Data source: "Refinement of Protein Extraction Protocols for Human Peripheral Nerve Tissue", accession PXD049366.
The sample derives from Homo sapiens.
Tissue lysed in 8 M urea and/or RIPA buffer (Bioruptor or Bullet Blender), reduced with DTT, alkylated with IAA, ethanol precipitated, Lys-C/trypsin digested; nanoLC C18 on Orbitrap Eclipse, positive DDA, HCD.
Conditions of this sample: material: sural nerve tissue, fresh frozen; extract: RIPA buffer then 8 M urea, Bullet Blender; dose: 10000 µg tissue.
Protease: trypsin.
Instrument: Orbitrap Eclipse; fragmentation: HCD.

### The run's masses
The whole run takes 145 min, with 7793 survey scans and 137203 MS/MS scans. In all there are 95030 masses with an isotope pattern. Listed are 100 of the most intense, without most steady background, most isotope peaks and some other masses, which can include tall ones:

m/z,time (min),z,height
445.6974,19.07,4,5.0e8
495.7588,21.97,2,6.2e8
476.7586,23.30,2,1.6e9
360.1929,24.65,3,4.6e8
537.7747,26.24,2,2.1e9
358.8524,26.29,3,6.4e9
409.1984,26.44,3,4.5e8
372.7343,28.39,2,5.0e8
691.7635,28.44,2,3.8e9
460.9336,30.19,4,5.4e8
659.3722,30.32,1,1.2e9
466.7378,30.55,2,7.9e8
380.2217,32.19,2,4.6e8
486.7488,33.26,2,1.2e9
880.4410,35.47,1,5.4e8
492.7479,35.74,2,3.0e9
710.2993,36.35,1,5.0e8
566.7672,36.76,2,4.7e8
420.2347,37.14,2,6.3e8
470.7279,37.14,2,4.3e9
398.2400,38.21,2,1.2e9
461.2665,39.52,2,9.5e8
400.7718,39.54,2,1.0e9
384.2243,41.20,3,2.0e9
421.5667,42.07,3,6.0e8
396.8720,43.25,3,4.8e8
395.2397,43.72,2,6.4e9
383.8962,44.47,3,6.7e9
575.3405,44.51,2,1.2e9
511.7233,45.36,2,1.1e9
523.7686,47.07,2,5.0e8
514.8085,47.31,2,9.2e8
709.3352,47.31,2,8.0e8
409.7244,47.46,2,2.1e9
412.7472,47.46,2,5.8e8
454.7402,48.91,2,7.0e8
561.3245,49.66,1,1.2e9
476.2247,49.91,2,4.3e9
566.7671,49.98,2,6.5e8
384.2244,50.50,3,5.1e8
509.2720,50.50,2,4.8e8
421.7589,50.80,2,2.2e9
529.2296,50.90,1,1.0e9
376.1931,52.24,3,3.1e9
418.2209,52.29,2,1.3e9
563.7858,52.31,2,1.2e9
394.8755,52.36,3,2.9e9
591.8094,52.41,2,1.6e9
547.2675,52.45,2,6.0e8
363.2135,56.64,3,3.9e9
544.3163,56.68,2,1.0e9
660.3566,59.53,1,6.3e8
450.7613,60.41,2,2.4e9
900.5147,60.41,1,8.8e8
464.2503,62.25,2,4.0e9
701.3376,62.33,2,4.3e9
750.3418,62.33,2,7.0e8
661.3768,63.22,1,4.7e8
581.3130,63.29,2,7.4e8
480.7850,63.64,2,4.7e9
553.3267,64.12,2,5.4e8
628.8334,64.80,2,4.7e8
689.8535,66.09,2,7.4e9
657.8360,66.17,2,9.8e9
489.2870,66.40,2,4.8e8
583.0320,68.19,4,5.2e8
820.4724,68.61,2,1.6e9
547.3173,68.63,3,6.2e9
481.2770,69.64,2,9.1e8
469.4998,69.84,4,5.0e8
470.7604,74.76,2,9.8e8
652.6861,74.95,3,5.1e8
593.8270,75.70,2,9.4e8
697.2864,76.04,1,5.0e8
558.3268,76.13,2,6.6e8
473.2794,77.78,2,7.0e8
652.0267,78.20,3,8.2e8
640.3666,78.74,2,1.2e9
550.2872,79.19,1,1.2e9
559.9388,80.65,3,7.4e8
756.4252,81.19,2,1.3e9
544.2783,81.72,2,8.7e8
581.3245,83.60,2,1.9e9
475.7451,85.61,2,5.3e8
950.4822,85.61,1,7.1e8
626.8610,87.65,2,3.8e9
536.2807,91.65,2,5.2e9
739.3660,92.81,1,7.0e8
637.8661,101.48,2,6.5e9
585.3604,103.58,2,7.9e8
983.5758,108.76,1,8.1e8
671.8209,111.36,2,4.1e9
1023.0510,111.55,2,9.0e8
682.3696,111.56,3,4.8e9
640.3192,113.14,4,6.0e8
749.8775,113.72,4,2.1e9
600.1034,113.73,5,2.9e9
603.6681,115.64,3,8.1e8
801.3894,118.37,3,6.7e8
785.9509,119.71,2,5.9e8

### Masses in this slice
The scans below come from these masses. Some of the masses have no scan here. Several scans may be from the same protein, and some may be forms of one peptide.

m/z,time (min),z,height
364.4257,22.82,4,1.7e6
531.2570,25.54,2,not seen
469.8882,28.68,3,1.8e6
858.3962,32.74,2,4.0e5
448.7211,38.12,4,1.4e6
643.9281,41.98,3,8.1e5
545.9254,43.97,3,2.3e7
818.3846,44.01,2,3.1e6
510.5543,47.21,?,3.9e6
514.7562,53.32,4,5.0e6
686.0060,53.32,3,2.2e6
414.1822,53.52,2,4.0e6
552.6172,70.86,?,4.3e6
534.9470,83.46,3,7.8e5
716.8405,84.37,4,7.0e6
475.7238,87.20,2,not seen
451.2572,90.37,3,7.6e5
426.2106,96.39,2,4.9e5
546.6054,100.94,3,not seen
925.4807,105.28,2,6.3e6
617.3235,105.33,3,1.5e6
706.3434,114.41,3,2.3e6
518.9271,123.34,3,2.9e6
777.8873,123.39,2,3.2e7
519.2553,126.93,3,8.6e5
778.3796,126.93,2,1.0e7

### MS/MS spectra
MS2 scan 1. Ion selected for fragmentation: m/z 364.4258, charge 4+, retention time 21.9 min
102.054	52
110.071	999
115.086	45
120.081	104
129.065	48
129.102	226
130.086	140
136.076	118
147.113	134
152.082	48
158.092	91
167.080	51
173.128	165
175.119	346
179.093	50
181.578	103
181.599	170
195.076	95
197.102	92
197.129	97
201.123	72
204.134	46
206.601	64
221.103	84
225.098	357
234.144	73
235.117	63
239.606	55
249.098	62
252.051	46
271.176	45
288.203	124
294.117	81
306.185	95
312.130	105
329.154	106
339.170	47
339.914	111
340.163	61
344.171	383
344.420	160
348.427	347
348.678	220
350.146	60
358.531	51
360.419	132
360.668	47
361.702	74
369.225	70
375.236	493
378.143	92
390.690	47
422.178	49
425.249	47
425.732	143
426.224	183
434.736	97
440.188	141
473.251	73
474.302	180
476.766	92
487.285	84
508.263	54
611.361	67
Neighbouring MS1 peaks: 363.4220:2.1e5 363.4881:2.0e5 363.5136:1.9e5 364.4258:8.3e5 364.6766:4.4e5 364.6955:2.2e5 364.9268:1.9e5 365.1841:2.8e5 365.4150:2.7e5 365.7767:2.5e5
Suggested sequence: SHSQM(ox)QEHVSLR [very high]
Peak labels: 175.119 y1, 288.203 y2, 375.236 y3, 474.302 y4, 611.361 y5, 306.185 y5^2, 434.736 y7^2, 339.170 y8^3, 225.098 b2, 312.130 b3, 440.188 b4, 294.117 b5^2, 158.092 y1-NH3, 271.176 y2-NH3, 361.702 y6-H2O^2, 425.732 y7-H2O^2, 426.224 y7-NH3^2, 422.178 b4-H2O, 197.102 a2, 348.427 precursor-CH4SO^4, 173.128 int SL-CO, 201.123 int SL, 102.054 imm E, 110.071 imm H, 348.678 precursor-CH4SO^4 M+1

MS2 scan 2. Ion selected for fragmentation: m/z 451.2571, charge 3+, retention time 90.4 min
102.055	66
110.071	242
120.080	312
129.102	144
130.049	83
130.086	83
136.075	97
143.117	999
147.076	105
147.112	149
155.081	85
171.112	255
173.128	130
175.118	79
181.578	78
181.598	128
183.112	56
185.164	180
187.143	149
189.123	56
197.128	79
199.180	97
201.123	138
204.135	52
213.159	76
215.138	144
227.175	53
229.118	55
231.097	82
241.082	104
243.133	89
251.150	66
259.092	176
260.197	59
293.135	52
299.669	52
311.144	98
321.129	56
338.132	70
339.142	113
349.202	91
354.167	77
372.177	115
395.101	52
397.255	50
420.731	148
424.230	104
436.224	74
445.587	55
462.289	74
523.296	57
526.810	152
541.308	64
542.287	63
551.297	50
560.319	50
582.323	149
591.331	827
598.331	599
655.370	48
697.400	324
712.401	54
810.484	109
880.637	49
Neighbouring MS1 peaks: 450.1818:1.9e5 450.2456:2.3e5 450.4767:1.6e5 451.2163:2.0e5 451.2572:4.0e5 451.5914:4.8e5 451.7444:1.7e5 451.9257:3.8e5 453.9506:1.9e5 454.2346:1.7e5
Suggested sequence: GLEQ(deam)LLVGGSHLK [very high]
Peak labels: 147.112 y1, 260.197 y2, 397.255 y3, 541.308 y5, 598.331 y6, 299.669 y6^2, 697.400 y7, 349.202 y7^2, 810.484 y8, 462.289 y9^2, 526.810 y10^2, 591.331 y11^2, 171.112 b2, 542.287 b5, 655.370 b6, 129.102 y1-H2O, 130.086 y1-NH3, 523.296 y5-H2O, 582.323 y11-H2O^2, 143.117 a2, 445.587 precursor-NH3^3, 185.164 int LV-CO, 199.180 int LL-CO, 213.159 int LV, 215.138 int LE-CO, 227.175 int LL, 231.097 int EQ(deam)-CO, 241.082 int EQ(deam)-H2O, 243.133 int LE, 251.150 int HL, 259.092 int EQ(deam), 339.142 int GGSH, 354.167 int LEQ(deam)-H2O, 372.177 int LEQ(deam), 102.055 imm E, 110.071 imm H

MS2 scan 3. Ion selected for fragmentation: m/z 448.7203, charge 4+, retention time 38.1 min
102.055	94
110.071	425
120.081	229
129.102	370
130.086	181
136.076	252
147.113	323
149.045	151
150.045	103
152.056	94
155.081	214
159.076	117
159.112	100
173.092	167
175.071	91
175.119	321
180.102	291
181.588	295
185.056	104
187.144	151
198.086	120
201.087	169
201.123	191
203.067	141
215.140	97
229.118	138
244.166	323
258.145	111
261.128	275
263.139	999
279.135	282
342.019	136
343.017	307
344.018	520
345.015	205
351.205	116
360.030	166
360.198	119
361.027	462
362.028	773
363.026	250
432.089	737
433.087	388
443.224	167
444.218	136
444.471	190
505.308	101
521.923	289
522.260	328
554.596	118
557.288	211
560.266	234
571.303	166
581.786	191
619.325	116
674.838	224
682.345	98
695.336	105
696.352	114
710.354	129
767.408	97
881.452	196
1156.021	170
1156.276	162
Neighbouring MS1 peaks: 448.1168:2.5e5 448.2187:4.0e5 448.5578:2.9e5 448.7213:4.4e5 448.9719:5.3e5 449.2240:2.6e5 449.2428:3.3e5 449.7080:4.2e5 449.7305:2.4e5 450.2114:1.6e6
Suggested sequence: LDGSASVGSHNFDTTKR [very high]
Peak labels: 175.119 y1, 505.308 y4, 767.408 y6, 881.452 y7, 581.786 y10^2, 674.838 y12^2, 710.354 y13^2, 521.923 y15^3, 560.266 y16^3, 229.118 b2, 201.123 a2, 258.145 a3, 444.471 precursor-NH3^4, 110.071 imm H, 120.081 imm F, 522.260 y15^3 M+1

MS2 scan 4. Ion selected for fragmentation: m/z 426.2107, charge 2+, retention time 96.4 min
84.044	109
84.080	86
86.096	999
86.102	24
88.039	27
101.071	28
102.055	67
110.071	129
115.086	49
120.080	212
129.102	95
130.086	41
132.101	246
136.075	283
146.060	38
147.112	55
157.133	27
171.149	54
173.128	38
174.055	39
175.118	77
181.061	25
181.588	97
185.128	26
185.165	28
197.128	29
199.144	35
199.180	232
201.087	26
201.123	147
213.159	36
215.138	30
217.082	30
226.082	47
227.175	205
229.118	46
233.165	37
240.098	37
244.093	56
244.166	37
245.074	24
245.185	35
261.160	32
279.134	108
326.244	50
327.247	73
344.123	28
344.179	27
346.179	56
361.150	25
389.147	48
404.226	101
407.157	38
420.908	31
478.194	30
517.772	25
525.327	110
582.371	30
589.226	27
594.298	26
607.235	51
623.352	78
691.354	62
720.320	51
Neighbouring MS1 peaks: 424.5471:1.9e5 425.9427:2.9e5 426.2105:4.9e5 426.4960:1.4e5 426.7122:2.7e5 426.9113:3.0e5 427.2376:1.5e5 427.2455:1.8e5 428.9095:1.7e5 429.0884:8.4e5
Suggested sequence: ENYAELL [high]
Peak labels: 132.101 y1, 245.185 y2, 244.093 b2, 407.157 b3, 478.194 b4, 607.235 b5, 720.320 b6, 227.175 y2-H2O, 226.082 b2-H2O, 389.147 b3-H2O, 589.226 b5-H2O, 102.055 a1, 84.044 imm E-H2O, 86.096 imm L/I, 136.075 imm Y

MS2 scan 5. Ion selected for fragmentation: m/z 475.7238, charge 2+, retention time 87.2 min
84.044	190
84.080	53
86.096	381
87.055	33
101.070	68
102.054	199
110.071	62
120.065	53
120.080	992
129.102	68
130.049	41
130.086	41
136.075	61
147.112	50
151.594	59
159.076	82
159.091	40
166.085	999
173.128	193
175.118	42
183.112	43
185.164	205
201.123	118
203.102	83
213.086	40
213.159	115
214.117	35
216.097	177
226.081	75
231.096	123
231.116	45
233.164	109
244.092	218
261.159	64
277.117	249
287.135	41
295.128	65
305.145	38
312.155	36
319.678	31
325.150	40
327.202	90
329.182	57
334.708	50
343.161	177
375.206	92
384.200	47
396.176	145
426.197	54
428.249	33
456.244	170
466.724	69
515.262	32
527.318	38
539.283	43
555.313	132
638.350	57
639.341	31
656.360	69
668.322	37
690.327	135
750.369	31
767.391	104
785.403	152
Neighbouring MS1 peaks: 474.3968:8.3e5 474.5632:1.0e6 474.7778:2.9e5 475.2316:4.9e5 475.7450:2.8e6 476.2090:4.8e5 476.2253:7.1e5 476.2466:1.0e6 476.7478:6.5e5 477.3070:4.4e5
Suggested sequence: SLQWMAGGT [moderate]
Peak labels: 120.065 y1, 305.145 y4, 201.123 b2, 329.182 b3, 515.262 b4, 102.054 y1-H2O, 159.076 y2-H2O, 216.097 y3-H2O, 287.135 y4-H2O, 183.112 b2-H2O, 312.155 b3-NH3, 173.128 a2, 466.724 precursor-H2O^2, 84.044 imm Q-NH3, 86.096 imm L/I, 101.070 imm Q, 159.091 imm W

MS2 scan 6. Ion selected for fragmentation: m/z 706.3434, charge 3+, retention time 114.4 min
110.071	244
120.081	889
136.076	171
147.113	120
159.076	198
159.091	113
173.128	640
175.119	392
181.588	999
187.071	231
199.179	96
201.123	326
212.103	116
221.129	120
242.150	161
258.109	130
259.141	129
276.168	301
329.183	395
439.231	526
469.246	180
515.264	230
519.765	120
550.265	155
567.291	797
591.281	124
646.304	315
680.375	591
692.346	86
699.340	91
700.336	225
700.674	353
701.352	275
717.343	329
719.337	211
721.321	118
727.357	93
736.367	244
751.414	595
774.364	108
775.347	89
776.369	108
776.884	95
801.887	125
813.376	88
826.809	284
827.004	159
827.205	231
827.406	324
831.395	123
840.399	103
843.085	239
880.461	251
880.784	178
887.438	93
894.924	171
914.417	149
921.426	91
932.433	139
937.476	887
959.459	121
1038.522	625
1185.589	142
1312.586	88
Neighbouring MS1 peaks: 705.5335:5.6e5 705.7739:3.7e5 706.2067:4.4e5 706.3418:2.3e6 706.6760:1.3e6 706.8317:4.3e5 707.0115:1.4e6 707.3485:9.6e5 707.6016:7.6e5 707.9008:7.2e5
Suggested sequence: SLQWMAGGTFTGEALQYTR [very high]
Peak labels: 175.119 y1, 276.168 y2, 439.231 y3, 567.291 y4, 680.375 y5, 751.414 y6, 880.461 y7, 937.476 y8, 469.246 y8^2, 1038.522 y9, 519.765 y9^2, 1185.589 y10, 736.367 y14^2, 801.887 y15^2, 894.924 y16^2, 201.123 b2, 329.183 b3, 515.264 b4, 646.304 b5, 717.343 b6, 774.364 b7, 932.433 b9, 259.141 y2-NH3, 550.265 y4-NH3, 727.357 y14-H2O^2, 813.376 b8-H2O, 914.417 b9-H2O, 173.128 a2, 700.336 precursor-H2O^3, 700.674 precursor-NH3^3, 159.076 int GT, 187.071 int GE, 242.150 int LQ, 258.109 int GEA, 120.081 imm F, 136.076 imm Y, 159.091 imm W

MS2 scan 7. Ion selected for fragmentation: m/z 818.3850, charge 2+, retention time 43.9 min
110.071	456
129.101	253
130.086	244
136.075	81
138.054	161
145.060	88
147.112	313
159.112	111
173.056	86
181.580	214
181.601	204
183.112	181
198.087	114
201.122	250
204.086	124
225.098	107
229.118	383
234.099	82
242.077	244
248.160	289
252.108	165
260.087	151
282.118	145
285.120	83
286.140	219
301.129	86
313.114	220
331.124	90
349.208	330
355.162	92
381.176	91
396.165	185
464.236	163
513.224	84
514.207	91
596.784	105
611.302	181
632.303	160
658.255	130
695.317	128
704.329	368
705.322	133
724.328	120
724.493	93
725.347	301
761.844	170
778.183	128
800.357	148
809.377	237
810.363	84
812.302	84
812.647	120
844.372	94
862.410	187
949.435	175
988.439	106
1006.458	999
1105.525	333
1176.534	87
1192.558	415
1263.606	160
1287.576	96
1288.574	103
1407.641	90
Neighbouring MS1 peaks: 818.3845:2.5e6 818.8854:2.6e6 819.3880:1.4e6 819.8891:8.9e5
Compared with scan 3, the neutral mass is about 156.10 Da lighter. The peaks in common include scan 3's b2. Moved by the same mass, divided by the ion's charge: that scan's y4 to 349.208 (y3 here), y6 to 611.302 (y5 here), y7 to 725.347 (y6 here), y12^2 to 596.784 (y11^2 here), y13^2 to 632.303 (y12^2 here).
Suggested sequence: LDGSASVGSHNFDTTK [very high]
Peak labels: 147.112 y1, 248.160 y2, 349.208 y3, 464.236 y4, 611.302 y5, 725.347 y6, 862.410 y7, 949.435 y8, 1006.458 y9, 1105.525 y10, 1192.558 y11, 596.784 y11^2, 1263.606 y12, 632.303 y12^2, 1407.641 y14, 704.329 y14^2, 761.844 y15^2, 229.118 b2, 286.140 b3, 1287.576 b13, 129.101 y1-H2O, 130.086 y1-NH3, 988.439 y9-H2O, 695.317 y14-H2O^2, 355.162 b4-H2O, 513.224 b6-H2O, 201.122 a2, 809.377 precursor-H2O^2, 145.060 int GS, 173.056 int DG, 225.098 int SH, 242.077 int DGS-H2O, 252.108 int HN, 260.087 int DGS, 282.118 int GSH, 331.124 int DGSA, 396.165 int GSHN, 514.207 int HNFD, 110.071 imm H, 1288.574 b13 M+1

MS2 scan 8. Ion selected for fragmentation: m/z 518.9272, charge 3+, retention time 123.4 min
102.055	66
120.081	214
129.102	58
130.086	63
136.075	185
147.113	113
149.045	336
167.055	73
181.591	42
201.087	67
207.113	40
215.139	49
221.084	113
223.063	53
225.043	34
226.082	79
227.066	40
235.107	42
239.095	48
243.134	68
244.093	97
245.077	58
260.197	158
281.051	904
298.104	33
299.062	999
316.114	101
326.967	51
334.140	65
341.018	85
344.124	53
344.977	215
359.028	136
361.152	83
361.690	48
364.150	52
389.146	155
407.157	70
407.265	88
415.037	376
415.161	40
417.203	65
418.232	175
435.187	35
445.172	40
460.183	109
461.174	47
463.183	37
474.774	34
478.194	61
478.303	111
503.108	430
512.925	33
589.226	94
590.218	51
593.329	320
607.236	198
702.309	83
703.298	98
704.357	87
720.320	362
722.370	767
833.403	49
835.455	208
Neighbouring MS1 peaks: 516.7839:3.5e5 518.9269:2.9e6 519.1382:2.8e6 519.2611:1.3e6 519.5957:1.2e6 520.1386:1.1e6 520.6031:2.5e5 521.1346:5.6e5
Compared with scan 4, this peptide measures about 703.35 Da heavier. Recurring here: scan 4's b2, b3, b4, b5 and b6. Shifted by that mass: that scan's y1 to 835.455 (y7 here).
Suggested sequence: ENYAELLEDAFLK [very high]
Peak labels: 147.113 y1, 260.197 y2, 407.265 y3, 478.303 y4, 593.329 y5, 722.370 y6, 361.690 y6^2, 835.455 y7, 418.232 y7^2, 474.774 y8^2, 244.093 b2, 407.157 b3, 478.194 b4, 607.236 b5, 720.320 b6, 833.403 b7, 129.102 y1-H2O, 130.086 y1-NH3, 704.357 y6-H2O, 226.082 b2-H2O, 227.066 b2-NH3, 389.146 b3-H2O, 460.183 b4-H2O, 589.226 b5-H2O, 702.309 b6-H2O, 703.298 b6-NH3, 102.055 a1, 512.925 precursor-H2O^3, 201.087 int AE, 207.113 int YA-CO, 215.139 int EL-CO, 235.107 int YA, 243.134 int EL, 245.077 int ED, 298.104 int EDA-H2O, 316.114 int EDA, 334.140 int DAF, 364.150 int YAE, 463.183 int EDAF, 120.081 imm F, 136.075 imm Y

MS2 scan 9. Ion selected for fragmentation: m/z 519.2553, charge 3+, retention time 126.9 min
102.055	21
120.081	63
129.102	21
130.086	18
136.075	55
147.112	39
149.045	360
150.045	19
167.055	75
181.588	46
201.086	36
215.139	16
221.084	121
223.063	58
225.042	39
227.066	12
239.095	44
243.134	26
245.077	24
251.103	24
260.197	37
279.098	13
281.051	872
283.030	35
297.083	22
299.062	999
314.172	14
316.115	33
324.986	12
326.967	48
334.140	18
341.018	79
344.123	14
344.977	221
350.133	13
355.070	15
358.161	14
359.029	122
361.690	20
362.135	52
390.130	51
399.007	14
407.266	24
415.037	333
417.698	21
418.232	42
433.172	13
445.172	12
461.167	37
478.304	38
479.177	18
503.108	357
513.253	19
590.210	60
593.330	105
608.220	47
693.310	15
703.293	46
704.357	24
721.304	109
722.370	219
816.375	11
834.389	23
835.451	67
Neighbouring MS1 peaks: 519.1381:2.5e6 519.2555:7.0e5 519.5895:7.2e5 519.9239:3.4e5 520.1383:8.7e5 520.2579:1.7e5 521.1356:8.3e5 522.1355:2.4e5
Against scan 8, this peptide measures about 0.98 Da heavier. Shared peaks include scan 8's y2, y3, y4, y5, y6, y6^2, y7 and y7^2. Shifted by that mass: scan 8's b2 to 245.077, b4 to 479.177, b5 to 608.220, b6 to 721.304, b7 to 834.389.
Suggested sequence: EN(deam)YAELLEDAFLK [very high]
Peak labels: 147.112 y1, 260.197 y2, 407.266 y3, 478.304 y4, 593.330 y5, 722.370 y6, 361.690 y6^2, 835.451 y7, 418.232 y7^2, 245.077 b2, 479.177 b4, 608.220 b5, 721.304 b6, 834.389 b7, 129.102 y1-H2O, 130.086 y1-NH3, 704.357 y6-H2O, 227.066 b2-H2O, 390.130 b3-H2O, 461.167 b4-H2O, 590.210 b5-H2O, 703.293 b6-H2O, 816.375 b7-H2O, 102.055 a1, 693.310 a6, 513.253 precursor-H2O^3, 314.172 int AEL, 316.115 int EDA, 334.140 int DAF, 350.133 int N(deam)YA, 358.161 int LED, 120.081 imm F, 136.075 imm Y

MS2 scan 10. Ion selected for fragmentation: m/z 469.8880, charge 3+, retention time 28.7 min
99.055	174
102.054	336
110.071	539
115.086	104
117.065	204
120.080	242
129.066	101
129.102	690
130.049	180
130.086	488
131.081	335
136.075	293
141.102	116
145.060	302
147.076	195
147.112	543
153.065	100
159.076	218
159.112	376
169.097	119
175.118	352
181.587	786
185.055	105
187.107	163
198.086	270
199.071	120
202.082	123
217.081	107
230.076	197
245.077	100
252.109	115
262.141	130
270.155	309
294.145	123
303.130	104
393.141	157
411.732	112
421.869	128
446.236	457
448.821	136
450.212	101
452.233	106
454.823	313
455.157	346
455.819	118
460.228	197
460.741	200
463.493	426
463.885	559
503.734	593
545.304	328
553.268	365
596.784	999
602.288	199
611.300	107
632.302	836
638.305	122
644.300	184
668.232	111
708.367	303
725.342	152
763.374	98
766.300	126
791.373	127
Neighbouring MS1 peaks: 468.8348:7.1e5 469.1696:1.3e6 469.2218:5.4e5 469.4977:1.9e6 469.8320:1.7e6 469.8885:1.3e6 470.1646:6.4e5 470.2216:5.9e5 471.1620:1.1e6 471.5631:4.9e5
Against scan 7, the neutral mass is about 228.11 Da lighter. Recurring here: scan 7's y1, y5, y6, y11^2 and y12^2.
Suggested sequence: GSASVGSHNFDTTK [very high]
Peak labels: 147.112 y1, 611.300 y5, 725.342 y6, 503.734 y9^2, 553.268 y10^2, 596.784 y11^2, 632.302 y12^2, 421.869 y12^3, 145.060 b2, 303.130 b4, 129.102 y1-H2O, 130.086 y1-NH3, 198.086 b3-H2O, 117.065 a2, 463.885 precursor-H2O^3, 110.071 imm H, 120.080 imm F

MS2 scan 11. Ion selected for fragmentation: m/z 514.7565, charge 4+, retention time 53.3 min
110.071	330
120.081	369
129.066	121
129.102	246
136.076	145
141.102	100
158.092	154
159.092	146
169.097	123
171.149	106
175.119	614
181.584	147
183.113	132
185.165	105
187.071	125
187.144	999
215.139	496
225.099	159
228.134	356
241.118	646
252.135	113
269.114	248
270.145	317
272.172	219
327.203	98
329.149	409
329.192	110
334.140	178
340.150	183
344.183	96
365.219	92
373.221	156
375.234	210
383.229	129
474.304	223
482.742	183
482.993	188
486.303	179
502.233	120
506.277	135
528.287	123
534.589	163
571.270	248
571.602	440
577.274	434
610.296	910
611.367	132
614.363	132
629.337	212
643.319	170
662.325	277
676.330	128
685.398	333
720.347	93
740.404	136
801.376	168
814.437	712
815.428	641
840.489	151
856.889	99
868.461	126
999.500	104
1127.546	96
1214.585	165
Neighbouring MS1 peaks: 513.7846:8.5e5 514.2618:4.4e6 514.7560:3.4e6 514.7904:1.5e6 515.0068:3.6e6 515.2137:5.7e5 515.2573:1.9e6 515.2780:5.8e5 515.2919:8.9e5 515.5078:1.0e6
Against scan 1, the neutral mass is about 601.32 Da heavier. The peaks in common include that scan's y1, y3, y4 and y5.
Suggested sequence: AGVVQYSHSQMQEHVSLR [very high]
Peak labels: 175.119 y1, 375.234 y3, 474.304 y4, 611.367 y5, 740.404 y6, 868.461 y7, 999.500 y8, 1214.585 y10, 676.330 y11^2, 801.376 y13^2, 534.589 y13^3, 577.274 y14^3, 610.296 y15^3, 643.319 y16^3, 482.742 y16^4, 662.325 y17^3, 129.066 b2, 228.134 b3, 327.203 b4, 158.092 y1-NH3, 856.889 y14-NH3^2, 110.071 imm H, 136.076 imm Y, 482.993 y16^4 M+1

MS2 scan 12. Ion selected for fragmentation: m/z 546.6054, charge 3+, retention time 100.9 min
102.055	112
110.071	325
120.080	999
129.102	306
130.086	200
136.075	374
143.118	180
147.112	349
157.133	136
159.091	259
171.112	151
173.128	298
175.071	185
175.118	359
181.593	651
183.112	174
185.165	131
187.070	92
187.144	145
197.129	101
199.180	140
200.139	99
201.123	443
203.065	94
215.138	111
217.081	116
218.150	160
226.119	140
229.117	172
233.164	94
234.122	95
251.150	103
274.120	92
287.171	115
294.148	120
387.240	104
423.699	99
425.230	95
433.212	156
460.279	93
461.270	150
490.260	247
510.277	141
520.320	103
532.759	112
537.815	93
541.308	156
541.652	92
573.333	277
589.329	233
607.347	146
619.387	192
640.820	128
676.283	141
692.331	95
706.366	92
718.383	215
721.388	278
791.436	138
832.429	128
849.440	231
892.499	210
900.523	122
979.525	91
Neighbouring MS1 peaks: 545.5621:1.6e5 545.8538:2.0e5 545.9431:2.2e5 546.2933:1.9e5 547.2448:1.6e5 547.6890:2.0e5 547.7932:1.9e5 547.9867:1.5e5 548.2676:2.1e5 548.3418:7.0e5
Suggested sequence: DSSESIGLQNFEIAK [very high]
Peak labels: 147.112 y1, 218.150 y2, 460.279 y4, 607.347 y5, 721.388 y6, 849.440 y7, 425.230 y7^2, 510.277 y9^2, 718.383 y13^2, 203.065 b2, 676.283 b7, 129.102 y1-H2O, 130.086 y1-NH3, 200.139 y2-H2O, 201.123 y2-NH3, 589.329 y5-H2O, 832.429 y7-NH3, 175.071 a2, 102.055 imm E, 120.080 imm F

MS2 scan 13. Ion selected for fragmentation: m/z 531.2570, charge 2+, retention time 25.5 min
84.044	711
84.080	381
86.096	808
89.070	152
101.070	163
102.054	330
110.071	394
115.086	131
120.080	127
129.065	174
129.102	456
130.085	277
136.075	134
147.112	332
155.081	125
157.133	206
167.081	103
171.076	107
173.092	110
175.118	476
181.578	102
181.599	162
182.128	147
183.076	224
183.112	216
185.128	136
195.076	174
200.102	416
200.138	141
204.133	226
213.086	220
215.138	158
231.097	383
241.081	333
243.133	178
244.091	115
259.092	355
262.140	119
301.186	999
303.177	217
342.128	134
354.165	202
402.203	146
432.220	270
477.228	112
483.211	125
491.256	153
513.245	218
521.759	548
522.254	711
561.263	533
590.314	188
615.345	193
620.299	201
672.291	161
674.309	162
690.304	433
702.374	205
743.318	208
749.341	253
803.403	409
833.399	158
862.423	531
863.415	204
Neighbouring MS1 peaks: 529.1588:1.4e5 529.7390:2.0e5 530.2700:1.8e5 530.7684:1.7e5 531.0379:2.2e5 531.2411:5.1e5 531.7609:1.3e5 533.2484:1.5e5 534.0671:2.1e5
Suggested sequence: EETSSNLPGK [high]
Peak labels: 147.112 y1, 204.133 y2, 301.186 y3, 615.345 y6, 702.374 y7, 259.092 b2, 129.102 y1-H2O, 130.085 y1-NH3, 241.081 b2-H2O, 342.128 b3-H2O, 743.318 b7-H2O, 102.054 a1, 231.097 a2, 522.254 precursor-H2O^2, 84.044 imm E-H2O, 84.080 imm K-NH3, 86.096 imm L/I

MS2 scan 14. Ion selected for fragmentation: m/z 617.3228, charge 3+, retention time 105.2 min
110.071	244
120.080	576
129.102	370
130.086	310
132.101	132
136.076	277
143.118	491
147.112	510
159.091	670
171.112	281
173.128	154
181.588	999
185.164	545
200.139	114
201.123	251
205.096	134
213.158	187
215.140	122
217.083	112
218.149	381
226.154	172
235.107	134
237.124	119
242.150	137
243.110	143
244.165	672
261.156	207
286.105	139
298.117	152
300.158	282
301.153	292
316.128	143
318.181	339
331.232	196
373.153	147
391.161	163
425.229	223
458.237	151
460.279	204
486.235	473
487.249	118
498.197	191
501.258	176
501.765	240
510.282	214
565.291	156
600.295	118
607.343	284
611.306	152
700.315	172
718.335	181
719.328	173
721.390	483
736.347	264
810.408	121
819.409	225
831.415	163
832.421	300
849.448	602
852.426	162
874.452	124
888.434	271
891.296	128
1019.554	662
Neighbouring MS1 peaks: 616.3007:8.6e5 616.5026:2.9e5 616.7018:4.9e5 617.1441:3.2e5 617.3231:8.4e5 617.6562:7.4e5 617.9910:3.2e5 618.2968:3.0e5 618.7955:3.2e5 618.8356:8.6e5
Relative to scan 12, this peptide measures about 212.15 Da heavier. Shared peaks include scan 12's y1, y2, y4, y5, y6, y7, y7^2 and y9^2. Moved by the same mass: scan 12's b7 to 888.434 (b9 here).
Suggested sequence: VLDSSESIGLQNFEIAK [very high]
Peak labels: 147.112 y1, 218.149 y2, 331.232 y3, 460.279 y4, 607.343 y5, 721.390 y6, 849.448 y7, 425.229 y7^2, 1019.554 y9, 510.282 y9^2, 819.409 y15^2, 213.158 b2, 718.335 b7, 831.415 b8, 888.434 b9, 129.102 y1-H2O, 130.086 y1-NH3, 200.139 y2-H2O, 201.123 y2-NH3, 832.421 y7-NH3, 501.765 y9-NH3^2, 810.408 y15-H2O^2, 700.315 b7-H2O, 185.164 a2, 143.118 int IG-CO, 171.112 int IG, 217.083 int SE, 242.150 int LQ, 243.110 int QN, 373.153 int NFE-H2O, 391.161 int NFE, 120.080 imm F

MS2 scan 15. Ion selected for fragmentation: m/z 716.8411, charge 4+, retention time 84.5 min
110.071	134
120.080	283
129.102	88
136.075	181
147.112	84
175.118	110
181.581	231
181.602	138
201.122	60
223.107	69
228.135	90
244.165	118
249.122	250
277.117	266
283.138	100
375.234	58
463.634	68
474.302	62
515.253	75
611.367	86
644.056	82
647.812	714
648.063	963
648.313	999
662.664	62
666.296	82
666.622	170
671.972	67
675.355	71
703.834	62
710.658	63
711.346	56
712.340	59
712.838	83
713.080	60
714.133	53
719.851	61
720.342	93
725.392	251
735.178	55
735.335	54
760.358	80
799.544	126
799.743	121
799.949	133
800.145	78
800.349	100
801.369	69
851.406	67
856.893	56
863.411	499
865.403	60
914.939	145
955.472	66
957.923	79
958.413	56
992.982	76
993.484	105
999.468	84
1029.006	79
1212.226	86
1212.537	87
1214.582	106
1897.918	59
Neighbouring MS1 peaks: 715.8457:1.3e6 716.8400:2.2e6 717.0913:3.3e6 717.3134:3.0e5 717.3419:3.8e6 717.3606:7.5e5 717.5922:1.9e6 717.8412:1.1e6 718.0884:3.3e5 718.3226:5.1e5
Compared with scan 11, the neutral mass is about 808.34 Da heavier. The peaks in common include scan 11's y1, y3, y4, y10 and y13^2.
Suggested sequence: FEPGQSYAGVVQYSHSQMQEHVSLR [high]
Peak labels: 175.118 y1, 375.234 y3, 474.302 y4, 1214.582 y10, 801.369 y13^2, 865.403 y14^2, 914.939 y15^2, 992.982 y17^2, 863.411 y23^3, 647.812 y23^4, 277.117 b2, 856.893 y14-NH3^2, 955.472 y16-H2O^2, 249.122 a2, 712.340 precursor-H2O^4, 228.135 int AGV, 283.138 int PGQ, 110.071 imm H, 120.080 imm F, 136.075 imm Y, 648.063 y23^4 M+1, 648.313 y23^4 M+2, 993.484 y17^2 M+1

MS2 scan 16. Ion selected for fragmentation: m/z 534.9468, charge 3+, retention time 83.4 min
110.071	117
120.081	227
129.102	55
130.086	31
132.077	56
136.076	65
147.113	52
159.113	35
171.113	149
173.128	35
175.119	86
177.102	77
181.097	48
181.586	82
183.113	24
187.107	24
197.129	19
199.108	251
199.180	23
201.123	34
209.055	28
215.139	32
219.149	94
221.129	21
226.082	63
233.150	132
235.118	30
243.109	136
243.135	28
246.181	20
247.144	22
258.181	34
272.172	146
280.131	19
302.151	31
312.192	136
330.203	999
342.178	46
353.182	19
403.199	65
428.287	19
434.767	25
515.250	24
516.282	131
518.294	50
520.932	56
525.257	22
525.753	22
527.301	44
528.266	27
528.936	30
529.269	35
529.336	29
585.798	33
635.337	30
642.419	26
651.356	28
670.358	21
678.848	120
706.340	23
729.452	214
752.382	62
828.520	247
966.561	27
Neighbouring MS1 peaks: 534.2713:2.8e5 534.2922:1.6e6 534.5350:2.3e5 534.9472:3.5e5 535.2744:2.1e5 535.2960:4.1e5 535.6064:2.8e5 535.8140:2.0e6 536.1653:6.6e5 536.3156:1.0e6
Suggested sequence: VFSVAITPDHLEPR, carrying a sodium ion in place of a proton (+21.982 Da) at an undetermined site [moderate]
Peak labels: 175.119 y1, 272.172 y2, 651.356 y5, 585.798 y10^2, 635.337 y11^2, 678.848 y12^2, 752.382 y13^2, 247.144 b2, 219.149 a2, 529.269 precursor-NH3^3, 312.192 int ITP, 110.071 imm H, 120.081 imm F

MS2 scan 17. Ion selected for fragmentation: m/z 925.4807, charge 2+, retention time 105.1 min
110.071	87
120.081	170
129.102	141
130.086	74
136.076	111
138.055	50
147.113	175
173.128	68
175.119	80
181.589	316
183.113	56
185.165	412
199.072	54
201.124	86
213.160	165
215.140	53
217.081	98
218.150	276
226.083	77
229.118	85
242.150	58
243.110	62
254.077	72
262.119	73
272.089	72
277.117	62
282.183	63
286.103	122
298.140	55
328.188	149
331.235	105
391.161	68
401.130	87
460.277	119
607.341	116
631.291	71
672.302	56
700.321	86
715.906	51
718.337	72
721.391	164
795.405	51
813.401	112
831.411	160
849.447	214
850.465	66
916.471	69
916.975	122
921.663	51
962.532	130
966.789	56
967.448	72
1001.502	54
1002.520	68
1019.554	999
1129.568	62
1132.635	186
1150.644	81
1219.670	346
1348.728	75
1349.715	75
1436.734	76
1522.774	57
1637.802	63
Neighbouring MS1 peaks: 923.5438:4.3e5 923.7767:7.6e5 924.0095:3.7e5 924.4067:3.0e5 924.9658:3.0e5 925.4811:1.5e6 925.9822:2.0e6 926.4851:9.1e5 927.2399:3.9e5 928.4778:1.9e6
The same neutral mass as scan 14, at another charge and at about the same time. Shared peaks include scan 14's y1, y2, y3, y4, y5, y6, y7 and y9.
Suggested sequence: VLDSSESIGLQNFEIAK [very high]
Peak labels: 147.113 y1, 218.150 y2, 331.235 y3, 460.277 y4, 607.341 y5, 721.391 y6, 849.447 y7, 962.532 y8, 1019.554 y9, 1132.635 y10, 1219.670 y11, 1522.774 y14, 1637.802 y15, 213.160 b2, 328.188 b3, 631.291 b6, 831.411 b8, 1129.568 b11, 129.102 y1-H2O, 130.086 y1-NH3, 201.124 y2-NH3, 1002.520 y9-NH3, 700.321 b7-H2O, 813.401 b8-H2O, 185.165 a2, 916.471 precursor-H2O^2, 916.975 precursor-NH3^2, 199.072 int SE-H2O, 217.081 int SE, 229.118 int LD, 242.150 int LQ, 243.110 int QN, 262.119 int NF, 277.117 int FE, 391.161 int NFE, 120.081 imm F

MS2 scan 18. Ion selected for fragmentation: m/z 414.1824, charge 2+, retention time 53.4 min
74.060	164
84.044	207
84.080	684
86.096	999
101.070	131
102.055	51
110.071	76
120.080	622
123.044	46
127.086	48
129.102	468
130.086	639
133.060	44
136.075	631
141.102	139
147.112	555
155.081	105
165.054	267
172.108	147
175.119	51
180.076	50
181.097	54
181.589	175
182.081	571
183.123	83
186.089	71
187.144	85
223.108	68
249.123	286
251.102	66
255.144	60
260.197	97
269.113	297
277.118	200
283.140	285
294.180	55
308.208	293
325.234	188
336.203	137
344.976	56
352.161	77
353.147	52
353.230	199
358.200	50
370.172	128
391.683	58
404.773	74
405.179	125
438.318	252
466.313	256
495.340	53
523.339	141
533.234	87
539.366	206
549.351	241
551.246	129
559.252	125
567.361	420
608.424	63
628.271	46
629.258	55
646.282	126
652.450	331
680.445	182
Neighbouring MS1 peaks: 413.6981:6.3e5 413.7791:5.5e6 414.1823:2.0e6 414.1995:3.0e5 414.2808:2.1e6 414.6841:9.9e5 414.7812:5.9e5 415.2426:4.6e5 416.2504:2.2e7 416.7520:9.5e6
Suggested sequence: FEPGQSY [moderate]
Peak labels: 182.081 y1, 269.113 y2, 551.246 y5, 277.118 b2, 559.252 b5, 646.282 b6, 251.102 y2-H2O, 533.234 y5-H2O, 628.271 b6-H2O, 629.258 b6-NH3, 249.123 a2, 405.179 precursor-H2O^2, 283.140 int PGQ, 370.172 int PGQS, 84.044 imm E-H2O, 101.070 imm Q, 102.055 imm E, 120.080 imm F, 136.075 imm Y

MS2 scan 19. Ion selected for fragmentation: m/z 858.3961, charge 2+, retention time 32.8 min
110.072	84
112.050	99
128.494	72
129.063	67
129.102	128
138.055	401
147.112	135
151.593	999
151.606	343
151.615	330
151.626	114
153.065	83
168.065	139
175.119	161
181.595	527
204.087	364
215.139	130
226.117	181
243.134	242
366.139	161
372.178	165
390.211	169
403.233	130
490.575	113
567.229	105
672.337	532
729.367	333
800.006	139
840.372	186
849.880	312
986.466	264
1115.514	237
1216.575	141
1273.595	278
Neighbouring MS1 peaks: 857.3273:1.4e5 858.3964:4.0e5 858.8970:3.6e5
Suggested sequence: IEEAGTEQEGGPQGGTR [very high]
Peak labels: 175.119 y1, 390.211 y4, 672.337 y7, 729.367 y8, 986.466 y10, 1115.514 y11, 1216.575 y12, 1273.595 y13, 243.134 b2, 372.178 b3, 840.372 b8-H2O, 215.139 a2, 849.880 precursor-NH3^2

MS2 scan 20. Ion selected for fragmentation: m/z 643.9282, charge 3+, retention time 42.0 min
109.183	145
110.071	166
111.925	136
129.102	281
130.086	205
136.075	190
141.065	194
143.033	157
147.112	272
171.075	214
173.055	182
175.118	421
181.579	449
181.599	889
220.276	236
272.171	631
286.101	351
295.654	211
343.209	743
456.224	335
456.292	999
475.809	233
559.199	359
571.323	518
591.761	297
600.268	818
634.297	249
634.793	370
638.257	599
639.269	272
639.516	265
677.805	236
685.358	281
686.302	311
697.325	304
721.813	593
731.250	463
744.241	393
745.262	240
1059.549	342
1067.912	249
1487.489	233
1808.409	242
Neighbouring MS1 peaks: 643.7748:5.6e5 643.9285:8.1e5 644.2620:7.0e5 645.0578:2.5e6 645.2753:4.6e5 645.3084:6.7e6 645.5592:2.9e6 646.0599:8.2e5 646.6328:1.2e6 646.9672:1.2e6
Suggested sequence: GDEGEAGDP(ox)GDDNNDIAPR [moderate]
Peak labels: 175.118 y1, 272.171 y2, 343.209 y3, 456.292 y4, 571.323 y5, 685.358 y6, 600.268 y11^2, 686.302 y13^2, 721.813 y14^2, 173.055 b2, 559.199 b6, 731.250 b8, 591.761 y11-NH3^2, 638.257 precursor-NH3^3, 171.075 int P(ox)G

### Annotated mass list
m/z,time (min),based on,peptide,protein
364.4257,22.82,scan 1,SHSQM(ox)QEHVSLR,COL6A1
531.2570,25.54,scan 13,EETSSNLPGK,KANK4
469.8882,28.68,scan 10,GSASVGSHNFDTTK,COL6A1
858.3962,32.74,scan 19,IEEAGTEQEGGPQGGTR,KANK4
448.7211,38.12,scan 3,LDGSASVGSHNFDTTKR,COL6A1
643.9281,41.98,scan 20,GDEGEAGDP(ox)GDDNNDIAPR (uncertain),"COL6A1, if the peptide is right"
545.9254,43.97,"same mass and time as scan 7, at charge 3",LDGSASVGSHNFDTTK,COL6A1
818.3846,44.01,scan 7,LDGSASVGSHNFDTTK,COL6A1
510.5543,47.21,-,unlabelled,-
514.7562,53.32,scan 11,AGVVQYSHSQMQEHVSLR,COL6A1
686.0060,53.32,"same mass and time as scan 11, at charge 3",AGVVQYSHSQMQEHVSLR,COL6A1
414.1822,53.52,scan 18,FEPGQSY (uncertain),"COL6A1, if the peptide is right"
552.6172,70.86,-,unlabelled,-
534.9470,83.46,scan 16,"VFSVAITPDHLEPR and a sodium ion in place of a proton (+21.982 Da), position not fixed by the fragments (uncertain)","COL6A1, if the peptide is right"
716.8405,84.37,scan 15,FEPGQSYAGVVQYSHSQMQEHVSLR,COL6A1
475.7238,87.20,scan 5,SLQWMAGGT (uncertain),"COL6A1, if the peptide is right"
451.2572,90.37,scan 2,GLEQ(deam)LLVGGSHLK,COL6A1
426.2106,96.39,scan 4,ENYAELL,COL6A1
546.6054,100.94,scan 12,DSSESIGLQNFEIAK,COL6A1
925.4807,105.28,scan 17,VLDSSESIGLQNFEIAK,COL6A1
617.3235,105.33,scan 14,VLDSSESIGLQNFEIAK,COL6A1
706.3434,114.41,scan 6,SLQWMAGGTFTGEALQYTR,COL6A1
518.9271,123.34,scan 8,ENYAELLEDAFLK,COL6A1
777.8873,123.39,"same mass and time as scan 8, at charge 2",ENYAELLEDAFLK,COL6A1
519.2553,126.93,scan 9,EN(deam)YAELLEDAFLK,COL6A1
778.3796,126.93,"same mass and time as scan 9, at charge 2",EN(deam)YAELLEDAFLK,COL6A1

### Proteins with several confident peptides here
- Scans 1, 2, 3, 4, 6, 7, 8, 9, 10, 11, 12, 14, 15 and 17: 12 peptides of Collagen alpha-1(VI) chain (COL6A1, P12109). These scans cover residues 136-148, 619-635, 653-677, 693-711, 791-803 and 834-850 of its 1028 residues. Scans 5, 16, 18 and 20 may belong here too.
- Scans 13 and 19: 2 peptides of KN motif and ankyrin repeat domain-containing protein 4 (KANK4, Q5T7N3). These scans cover residues 501-517 and 536-545 of its 995 residues.